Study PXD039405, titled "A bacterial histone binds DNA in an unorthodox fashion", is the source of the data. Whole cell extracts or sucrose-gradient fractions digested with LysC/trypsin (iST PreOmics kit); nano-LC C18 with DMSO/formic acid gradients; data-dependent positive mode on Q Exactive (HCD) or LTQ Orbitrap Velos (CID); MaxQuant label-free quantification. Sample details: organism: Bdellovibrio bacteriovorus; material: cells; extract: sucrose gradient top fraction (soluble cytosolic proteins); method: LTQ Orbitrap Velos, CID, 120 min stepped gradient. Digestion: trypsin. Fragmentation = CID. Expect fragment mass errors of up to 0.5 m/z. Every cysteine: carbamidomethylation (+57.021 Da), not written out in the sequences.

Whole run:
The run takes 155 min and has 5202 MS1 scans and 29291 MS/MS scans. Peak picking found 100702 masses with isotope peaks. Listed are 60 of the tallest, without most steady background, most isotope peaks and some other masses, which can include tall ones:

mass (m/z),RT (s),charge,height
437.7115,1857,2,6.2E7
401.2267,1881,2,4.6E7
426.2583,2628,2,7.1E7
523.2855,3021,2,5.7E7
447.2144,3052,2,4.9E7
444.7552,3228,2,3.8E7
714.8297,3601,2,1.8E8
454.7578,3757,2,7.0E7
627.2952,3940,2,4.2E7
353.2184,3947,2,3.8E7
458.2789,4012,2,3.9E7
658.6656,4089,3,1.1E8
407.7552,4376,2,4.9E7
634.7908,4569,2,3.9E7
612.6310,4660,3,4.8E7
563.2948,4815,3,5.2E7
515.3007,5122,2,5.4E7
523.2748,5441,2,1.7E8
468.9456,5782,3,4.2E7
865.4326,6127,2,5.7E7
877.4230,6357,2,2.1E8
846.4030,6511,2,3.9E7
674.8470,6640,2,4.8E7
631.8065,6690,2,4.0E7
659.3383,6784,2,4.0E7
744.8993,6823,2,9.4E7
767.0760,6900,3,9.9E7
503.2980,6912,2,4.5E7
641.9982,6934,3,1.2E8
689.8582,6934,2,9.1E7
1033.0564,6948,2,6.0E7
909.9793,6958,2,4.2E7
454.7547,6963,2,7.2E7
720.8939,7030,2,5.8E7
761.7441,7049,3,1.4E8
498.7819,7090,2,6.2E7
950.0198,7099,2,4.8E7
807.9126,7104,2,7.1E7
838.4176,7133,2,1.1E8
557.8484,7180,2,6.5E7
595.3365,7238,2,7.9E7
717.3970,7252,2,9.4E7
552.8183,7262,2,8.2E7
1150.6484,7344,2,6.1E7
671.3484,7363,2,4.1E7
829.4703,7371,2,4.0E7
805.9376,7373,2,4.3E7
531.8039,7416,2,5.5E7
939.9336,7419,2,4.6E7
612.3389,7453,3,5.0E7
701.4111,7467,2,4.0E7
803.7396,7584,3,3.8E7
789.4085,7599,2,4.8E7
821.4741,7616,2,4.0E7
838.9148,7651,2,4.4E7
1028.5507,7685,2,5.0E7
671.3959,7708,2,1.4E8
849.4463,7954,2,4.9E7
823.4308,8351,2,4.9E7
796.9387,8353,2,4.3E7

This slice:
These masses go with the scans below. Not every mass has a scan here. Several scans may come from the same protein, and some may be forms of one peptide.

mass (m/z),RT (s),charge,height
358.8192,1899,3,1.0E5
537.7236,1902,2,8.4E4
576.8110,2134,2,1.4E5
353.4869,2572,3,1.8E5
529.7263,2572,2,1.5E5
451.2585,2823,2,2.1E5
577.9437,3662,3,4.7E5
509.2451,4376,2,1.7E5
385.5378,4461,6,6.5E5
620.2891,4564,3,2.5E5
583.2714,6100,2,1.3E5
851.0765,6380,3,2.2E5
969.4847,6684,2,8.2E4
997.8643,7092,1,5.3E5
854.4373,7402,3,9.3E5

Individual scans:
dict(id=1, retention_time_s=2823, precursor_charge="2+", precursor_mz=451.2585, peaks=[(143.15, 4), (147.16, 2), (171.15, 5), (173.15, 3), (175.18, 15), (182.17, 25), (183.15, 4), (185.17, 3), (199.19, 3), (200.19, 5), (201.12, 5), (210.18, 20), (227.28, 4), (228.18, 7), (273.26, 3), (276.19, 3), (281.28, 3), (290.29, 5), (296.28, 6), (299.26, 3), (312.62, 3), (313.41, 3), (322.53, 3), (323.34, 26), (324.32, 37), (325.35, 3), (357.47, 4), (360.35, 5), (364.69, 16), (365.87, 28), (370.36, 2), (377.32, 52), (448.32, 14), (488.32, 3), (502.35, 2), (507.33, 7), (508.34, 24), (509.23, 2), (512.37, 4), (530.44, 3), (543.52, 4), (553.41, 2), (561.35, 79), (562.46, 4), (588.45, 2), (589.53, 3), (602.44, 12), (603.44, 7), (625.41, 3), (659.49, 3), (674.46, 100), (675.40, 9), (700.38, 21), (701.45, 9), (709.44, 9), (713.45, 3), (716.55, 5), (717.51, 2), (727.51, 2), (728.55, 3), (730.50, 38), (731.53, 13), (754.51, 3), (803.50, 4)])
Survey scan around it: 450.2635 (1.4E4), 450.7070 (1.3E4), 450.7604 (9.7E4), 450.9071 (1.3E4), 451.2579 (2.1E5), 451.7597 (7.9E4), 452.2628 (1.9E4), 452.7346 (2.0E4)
Peaks accounted for: 175.18 y1; 290.29 y2; 377.32 y3; 448.32 y4; 561.35 y5; 674.46 y6; 228.18 b2; 727.51 b7; 210.18 b2-H2O; 323.34 b3-H2O; 324.32 b3-NH3; 507.33 b5-H2O; 508.34 b5-NH3; 709.44 b7-H2O; 200.19 a2; 509.23 b5-NH3 iso1; 562.46 y5 iso1; 675.40 y6 iso1
Candidate: QVILASDR (prob. 0.95)

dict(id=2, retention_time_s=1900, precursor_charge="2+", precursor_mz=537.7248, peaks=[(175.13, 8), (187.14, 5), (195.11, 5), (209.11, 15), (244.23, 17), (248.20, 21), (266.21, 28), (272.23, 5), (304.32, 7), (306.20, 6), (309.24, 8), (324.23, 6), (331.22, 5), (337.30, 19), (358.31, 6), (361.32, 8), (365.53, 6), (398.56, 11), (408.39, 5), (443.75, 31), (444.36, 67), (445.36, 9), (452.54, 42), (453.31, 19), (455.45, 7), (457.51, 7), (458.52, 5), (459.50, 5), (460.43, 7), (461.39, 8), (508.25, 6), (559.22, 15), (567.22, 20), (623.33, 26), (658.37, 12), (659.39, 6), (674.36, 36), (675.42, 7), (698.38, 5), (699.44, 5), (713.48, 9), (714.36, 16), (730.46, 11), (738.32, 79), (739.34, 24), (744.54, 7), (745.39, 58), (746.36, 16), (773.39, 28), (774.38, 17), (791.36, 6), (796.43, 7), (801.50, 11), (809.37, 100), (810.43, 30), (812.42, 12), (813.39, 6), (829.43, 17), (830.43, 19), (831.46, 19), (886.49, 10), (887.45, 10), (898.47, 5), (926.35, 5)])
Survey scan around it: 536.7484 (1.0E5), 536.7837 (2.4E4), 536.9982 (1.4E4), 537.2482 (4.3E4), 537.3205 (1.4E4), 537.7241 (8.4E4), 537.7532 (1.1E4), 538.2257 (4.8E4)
Peaks accounted for: 175.13 y1; 361.32 y2; 508.25 y3; 623.33 y4; 738.32 y5; 809.37 y6; 266.21 b3; 337.30 b4; 567.22 b6; 714.36 b7; 791.36 y6-H2O; 248.20 b3-H2O; 309.24 a4; 739.34 y5 iso1; 810.43 y6 iso1
Candidate: AGHADDM(ox)WR (prob. 0.99)

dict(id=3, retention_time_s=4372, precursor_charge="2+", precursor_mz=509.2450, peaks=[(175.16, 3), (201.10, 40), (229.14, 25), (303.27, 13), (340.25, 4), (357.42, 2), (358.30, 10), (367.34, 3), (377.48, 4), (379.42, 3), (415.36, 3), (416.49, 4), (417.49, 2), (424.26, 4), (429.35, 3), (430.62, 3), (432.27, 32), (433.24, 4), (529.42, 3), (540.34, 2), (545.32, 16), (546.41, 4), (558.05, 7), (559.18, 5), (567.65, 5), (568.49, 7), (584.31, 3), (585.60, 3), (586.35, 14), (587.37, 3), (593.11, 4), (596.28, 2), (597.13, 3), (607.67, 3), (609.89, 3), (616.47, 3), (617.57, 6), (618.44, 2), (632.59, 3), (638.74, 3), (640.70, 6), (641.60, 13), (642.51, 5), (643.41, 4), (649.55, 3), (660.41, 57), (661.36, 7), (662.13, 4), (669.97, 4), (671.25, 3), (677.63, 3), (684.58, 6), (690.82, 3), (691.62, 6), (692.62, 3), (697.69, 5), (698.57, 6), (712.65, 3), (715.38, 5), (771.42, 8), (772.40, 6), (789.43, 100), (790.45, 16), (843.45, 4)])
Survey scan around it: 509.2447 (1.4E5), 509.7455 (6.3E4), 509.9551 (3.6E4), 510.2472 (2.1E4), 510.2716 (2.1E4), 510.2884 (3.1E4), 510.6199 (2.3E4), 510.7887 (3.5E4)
Peaks accounted for: 175.16 y1; 303.27 y2; 432.27 y3; 545.32 y4; 660.41 y5; 789.43 y6; 229.14 b2; 358.30 b3; 586.35 b5; 715.38 b6; 843.45 b7; 771.42 y6-H2O; 340.25 b3-H2O; 201.10 a2; 433.24 y3 iso1; 546.41 y4 iso1; 587.37 b5 iso1; 661.36 y5 iso1; 790.45 y6 iso1
Candidate: DIEDLEQR (prob. 0.99)

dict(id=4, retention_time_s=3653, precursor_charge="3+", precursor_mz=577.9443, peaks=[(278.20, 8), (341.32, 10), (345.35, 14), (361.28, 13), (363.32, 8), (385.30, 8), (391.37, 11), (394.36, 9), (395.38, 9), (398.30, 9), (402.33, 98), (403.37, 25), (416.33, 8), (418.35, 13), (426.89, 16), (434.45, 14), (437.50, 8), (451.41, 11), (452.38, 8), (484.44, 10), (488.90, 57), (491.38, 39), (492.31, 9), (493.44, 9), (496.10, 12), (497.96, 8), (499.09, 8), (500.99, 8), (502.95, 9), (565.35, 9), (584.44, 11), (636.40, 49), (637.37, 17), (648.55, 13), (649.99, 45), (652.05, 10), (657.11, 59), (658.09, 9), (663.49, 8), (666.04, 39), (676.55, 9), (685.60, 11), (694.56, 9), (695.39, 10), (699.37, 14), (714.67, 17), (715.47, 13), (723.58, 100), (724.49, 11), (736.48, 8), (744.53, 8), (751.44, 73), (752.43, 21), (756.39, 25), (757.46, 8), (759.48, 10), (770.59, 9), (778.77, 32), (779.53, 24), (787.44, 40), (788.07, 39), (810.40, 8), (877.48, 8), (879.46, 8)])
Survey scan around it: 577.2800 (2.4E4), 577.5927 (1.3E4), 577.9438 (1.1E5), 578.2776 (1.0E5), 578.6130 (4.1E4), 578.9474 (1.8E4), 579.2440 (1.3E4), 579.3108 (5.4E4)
Peaks accounted for: 345.35 y3; 402.33 y4; 565.35 y5; 636.40 y6; 751.44 y7; 879.46 y8; 488.90 y9^2; 649.99 y12^2; 723.58 y13^2; 787.44 y14^2; 699.37 b6; 756.39 b7; 491.38 b9^2; 584.44 b11^2; 666.04 b12^2; 694.56 b13^2; 385.30 y4-NH3; 770.59 b15-H2O^2; 403.37 y4 iso1; 637.37 y6 iso1; 752.43 y7 iso1; 757.46 b7 iso1
Candidate: GTQFHQGPQDAYGGIR (prob. 0.99)

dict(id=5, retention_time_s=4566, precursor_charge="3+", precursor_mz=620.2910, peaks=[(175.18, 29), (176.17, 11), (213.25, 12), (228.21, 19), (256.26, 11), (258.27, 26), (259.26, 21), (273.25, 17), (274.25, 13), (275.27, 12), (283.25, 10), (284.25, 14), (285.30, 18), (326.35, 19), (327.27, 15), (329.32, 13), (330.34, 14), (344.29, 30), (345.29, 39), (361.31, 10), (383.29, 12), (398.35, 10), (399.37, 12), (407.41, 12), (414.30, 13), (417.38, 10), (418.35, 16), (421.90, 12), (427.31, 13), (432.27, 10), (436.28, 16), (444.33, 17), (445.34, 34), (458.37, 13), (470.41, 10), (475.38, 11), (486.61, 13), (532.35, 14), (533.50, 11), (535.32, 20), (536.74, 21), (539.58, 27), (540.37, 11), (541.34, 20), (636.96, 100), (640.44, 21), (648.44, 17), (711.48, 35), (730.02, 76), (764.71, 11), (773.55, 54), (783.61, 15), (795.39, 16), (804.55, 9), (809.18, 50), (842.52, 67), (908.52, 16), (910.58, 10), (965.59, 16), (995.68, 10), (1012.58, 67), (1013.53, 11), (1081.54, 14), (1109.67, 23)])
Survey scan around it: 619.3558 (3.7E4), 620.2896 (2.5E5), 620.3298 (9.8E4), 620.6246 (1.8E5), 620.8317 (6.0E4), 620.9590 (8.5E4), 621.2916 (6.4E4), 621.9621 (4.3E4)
Peaks accounted for: -
Candidate: no reliable match

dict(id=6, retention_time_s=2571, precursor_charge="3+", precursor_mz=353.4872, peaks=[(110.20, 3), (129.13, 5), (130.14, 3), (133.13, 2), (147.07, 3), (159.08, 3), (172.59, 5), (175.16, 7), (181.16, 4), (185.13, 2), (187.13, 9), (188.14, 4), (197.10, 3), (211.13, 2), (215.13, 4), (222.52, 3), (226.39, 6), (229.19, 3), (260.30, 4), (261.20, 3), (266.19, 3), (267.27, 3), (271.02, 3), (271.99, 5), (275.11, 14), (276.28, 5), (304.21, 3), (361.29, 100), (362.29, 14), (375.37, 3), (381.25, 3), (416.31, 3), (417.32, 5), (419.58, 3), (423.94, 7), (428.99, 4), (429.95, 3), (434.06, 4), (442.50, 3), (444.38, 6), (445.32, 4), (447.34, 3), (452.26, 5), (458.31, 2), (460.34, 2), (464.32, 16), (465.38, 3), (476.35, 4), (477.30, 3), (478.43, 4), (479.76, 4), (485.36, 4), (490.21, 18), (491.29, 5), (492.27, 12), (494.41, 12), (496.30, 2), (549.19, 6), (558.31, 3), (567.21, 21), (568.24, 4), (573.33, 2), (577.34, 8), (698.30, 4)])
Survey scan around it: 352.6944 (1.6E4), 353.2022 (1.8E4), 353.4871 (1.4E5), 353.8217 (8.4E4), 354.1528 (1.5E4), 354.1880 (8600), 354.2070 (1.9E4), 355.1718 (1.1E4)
Against scan 2, the neutral mass is about 16.00 Da lighter. The peaks in common include that scan's b3, b6, y1 and y2. Shifted by that mass: that scan's b7 to 698.30, y3 to 492.27.
Peaks accounted for: 175.16 y1; 361.29 y2; 492.27 y3; 494.41 y8^2; 129.13 b2; 266.19 b3; 452.26 b5; 567.21 b6; 698.30 b7; 275.11 b6-H2O^2; 110.20 imm. H; 159.08 imm. W; 362.29 y2 iso1; 568.24 b6 iso1
Candidate: AGHADDMWR (prob. 0.99)

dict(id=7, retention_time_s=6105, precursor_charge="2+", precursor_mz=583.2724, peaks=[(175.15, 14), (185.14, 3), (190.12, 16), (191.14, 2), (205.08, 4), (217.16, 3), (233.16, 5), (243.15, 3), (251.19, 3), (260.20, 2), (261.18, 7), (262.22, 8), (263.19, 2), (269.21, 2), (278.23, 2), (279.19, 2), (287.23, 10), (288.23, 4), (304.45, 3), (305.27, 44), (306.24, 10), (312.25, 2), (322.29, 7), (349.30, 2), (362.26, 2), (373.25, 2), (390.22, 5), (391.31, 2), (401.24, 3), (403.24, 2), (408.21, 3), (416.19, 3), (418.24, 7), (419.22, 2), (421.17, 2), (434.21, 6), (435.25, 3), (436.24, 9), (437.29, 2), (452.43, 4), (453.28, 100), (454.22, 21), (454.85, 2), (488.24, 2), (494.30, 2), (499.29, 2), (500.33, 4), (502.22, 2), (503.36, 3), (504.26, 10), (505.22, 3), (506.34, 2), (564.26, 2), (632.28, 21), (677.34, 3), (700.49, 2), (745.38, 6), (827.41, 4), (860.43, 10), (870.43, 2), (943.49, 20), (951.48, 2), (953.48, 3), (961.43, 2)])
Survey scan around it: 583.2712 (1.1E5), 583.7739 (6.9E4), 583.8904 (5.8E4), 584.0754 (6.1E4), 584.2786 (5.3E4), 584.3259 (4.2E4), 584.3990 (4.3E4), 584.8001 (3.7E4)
Peaks accounted for: 349.30 y3; 632.28 y5; 745.38 y6; 373.25 y6^2; 860.43 y7; 961.43 y8; 205.08 b2; 421.17 b4; 261.18 y2-NH3; 943.49 y8-H2O; 870.43 b8-H2O
Candidate: M(ox)GTDLPWAMK (prob. 0.99)

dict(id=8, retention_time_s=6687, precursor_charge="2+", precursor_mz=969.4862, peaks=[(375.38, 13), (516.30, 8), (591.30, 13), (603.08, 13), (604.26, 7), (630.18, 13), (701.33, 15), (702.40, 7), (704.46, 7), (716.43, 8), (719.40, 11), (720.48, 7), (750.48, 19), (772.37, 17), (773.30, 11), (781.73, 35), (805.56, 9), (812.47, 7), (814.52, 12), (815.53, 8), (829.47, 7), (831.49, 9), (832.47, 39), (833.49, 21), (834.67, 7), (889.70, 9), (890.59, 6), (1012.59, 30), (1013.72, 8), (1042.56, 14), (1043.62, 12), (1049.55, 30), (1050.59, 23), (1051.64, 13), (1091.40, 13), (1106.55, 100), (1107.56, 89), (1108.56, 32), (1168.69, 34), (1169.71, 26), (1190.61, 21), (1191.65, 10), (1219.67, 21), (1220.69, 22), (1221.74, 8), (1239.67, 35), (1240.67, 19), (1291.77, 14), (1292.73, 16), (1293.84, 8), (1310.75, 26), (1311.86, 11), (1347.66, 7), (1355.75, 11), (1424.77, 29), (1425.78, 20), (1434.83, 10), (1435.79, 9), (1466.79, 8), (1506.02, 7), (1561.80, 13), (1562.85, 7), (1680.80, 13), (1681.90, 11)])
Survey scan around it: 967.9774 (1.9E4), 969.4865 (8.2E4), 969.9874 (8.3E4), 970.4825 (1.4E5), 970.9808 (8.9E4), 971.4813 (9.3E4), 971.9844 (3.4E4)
Peaks accounted for: 375.38 y3; 704.46 y6; 805.56 y7; 1049.55 y9; 1106.55 y10; 1219.67 y11; 1434.83 y13; 719.40 b7; 832.47 b8; 889.70 b9; 701.33 b7-H2O; 814.52 b8-H2O; 591.30 y5 or b6; 833.49 b8 iso1; 890.59 b9 iso1; 1050.59 y9 iso1; 1107.56 y10 iso1; 1435.79 y13 iso1
Candidate: VIGYASQIGPM(ox)TLTDAER (prob. 0.99)

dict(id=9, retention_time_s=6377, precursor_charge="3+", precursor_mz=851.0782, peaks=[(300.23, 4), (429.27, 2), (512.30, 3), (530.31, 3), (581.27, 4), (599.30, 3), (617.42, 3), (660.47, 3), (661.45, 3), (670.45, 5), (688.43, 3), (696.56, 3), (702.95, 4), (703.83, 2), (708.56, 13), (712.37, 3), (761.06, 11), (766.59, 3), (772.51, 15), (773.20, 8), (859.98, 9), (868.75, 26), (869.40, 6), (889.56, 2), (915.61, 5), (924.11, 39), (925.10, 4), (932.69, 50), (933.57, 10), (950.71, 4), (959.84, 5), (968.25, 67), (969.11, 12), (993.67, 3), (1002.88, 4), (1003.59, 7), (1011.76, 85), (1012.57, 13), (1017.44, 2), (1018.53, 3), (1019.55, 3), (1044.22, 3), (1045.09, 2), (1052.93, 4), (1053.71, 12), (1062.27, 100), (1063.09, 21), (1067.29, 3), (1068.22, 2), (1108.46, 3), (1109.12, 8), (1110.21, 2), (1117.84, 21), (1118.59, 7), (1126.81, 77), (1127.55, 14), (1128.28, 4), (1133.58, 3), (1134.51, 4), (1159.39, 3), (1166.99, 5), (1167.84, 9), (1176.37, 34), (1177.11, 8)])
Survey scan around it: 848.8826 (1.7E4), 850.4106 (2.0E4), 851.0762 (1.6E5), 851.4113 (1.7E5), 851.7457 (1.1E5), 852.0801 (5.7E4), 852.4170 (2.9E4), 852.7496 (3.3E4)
Peaks accounted for: 889.56 y7; 1018.53 y8; 1133.58 y9; 761.06 y13^2; 868.75 y15^2; 932.69 y16^2; 968.25 y17^2; 1011.76 y18^2; 1062.27 y19^2; 708.56 y19^3; 1126.81 y20^2; 1176.37 y21^2; 300.23 b3; 429.27 b4; 530.31 b5; 688.43 b7; 772.51 y6-H2O; 512.30 b5-H2O; 599.30 b6-H2O; 1127.55 b11-H2O; 1117.84 y20-H2O^2 or y20-NH3^2; 1019.55 y8 iso1
Candidate: SLVETSAQNTNSSVDEVEEAWKK (prob. 0.99)

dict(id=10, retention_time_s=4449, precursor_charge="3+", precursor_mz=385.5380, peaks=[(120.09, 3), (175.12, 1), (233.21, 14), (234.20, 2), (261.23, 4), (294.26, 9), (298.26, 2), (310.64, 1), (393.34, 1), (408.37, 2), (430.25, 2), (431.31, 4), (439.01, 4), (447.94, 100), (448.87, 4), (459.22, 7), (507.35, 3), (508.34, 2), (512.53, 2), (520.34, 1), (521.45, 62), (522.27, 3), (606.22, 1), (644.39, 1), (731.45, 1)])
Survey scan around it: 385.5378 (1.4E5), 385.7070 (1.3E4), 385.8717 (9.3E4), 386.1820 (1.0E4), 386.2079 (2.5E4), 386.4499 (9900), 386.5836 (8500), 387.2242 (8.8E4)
Peaks accounted for: 294.26 y2; 507.35 y4; 644.39 y5; 731.45 y6; 447.94 y7^2; 521.45 y8^2; 261.23 b2; 431.31 b7^2; 439.01 y7-H2O^2; 233.21 a2; 120.09 imm. F
Candidate: LFYSHVNFK (prob. 0.90)

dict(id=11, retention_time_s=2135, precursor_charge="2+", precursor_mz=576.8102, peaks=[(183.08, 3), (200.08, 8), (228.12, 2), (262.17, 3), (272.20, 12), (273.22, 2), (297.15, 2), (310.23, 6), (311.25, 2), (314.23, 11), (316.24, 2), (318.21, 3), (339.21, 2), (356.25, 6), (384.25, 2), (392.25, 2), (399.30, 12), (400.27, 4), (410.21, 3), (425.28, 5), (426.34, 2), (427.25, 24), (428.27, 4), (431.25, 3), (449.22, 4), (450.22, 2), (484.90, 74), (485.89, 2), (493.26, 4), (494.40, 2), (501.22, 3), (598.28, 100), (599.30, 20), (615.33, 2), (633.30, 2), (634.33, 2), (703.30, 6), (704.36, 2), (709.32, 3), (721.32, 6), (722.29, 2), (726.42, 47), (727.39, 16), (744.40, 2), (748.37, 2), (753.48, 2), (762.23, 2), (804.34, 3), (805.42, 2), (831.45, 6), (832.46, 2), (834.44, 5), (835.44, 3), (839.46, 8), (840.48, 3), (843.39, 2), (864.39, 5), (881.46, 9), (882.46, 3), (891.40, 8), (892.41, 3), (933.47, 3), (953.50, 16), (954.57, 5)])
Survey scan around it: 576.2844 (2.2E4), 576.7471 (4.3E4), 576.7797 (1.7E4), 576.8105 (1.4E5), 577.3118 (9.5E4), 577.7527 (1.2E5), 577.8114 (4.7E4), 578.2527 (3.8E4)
Peaks accounted for: 272.20 y2; 400.27 y3; 501.22 y4; 598.28 y5; 726.42 y6; 839.46 y7; 953.50 y8; 200.08 b2; 314.23 b3; 427.25 b4; 881.46 b8; 709.32 y6-NH3; 183.08 b2-NH3; 297.15 b3-NH3; 410.21 b4-NH3; 864.39 b8-NH3; 399.30 a4; 428.27 b4 iso1; 599.30 y5 iso1; 727.39 y6 iso1; 840.48 y7 iso1; 882.46 b8 iso1; 954.57 y8 iso1
Candidate: AQNIQPTQPR (prob. 0.99)

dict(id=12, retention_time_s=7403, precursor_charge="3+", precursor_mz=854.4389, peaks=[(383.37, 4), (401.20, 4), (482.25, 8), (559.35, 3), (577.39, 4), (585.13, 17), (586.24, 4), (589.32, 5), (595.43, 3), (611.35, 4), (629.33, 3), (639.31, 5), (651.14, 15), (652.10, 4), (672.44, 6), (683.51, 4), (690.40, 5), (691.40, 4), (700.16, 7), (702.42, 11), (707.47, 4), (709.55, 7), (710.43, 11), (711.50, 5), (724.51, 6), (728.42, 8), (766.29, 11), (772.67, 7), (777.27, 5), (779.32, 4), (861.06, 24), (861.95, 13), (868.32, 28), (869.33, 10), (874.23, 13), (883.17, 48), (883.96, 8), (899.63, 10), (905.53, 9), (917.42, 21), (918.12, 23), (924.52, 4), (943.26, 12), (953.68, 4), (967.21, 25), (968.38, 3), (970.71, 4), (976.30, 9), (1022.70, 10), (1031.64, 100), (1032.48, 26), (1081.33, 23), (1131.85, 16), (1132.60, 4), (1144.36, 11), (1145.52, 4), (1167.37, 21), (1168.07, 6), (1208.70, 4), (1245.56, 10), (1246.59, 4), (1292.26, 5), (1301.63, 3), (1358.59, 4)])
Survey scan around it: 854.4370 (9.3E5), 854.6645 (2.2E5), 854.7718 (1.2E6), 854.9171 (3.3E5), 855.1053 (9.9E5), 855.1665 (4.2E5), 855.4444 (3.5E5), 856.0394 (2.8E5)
Peaks accounted for: -
Candidate: none found

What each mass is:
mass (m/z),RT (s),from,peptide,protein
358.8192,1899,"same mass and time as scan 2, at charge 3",AGHADDM(ox)WR,aroC
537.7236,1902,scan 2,AGHADDM(ox)WR,aroC
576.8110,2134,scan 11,AQNIQPTQPR,dnaA
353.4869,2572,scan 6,AGHADDMWR,aroC
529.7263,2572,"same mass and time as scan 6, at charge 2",AGHADDMWR,aroC
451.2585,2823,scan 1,QVILASDR,dnaA
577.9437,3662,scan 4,GTQFHQGPQDAYGGIR,aroC
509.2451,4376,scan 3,DIEDLEQR,dnaA
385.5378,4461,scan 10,LFYSHVNFK,Lipoprotein (Q6MPV5)
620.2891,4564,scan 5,no label,-
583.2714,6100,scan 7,M(ox)GTDLPWAMK,2-nitropropane dioxygenase (Q6ML62)
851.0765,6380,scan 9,SLVETSAQNTNSSVDEVEEAWKK,Putative short-chain dehydrogenase/reductase (Q6MQG2)
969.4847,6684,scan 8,VIGYASQIGPM(ox)TLTDAER,aroC
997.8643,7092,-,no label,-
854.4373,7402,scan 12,no label,-

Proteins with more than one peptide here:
- Scans 1, 3 and 11: 3 peptides of Chromosomal replication initiator protein DnaA (dnaA, Q6MRS1). These scans cover residues 117-126, 265-272 and 457-464 of its 471 residues.
- Scans 2, 4, 6 and 8: 3 peptides of Chorismate synthase (aroC, Q6MHP7). These scans cover residues 107-115, 157-174 and 264-279 of its 341 residues.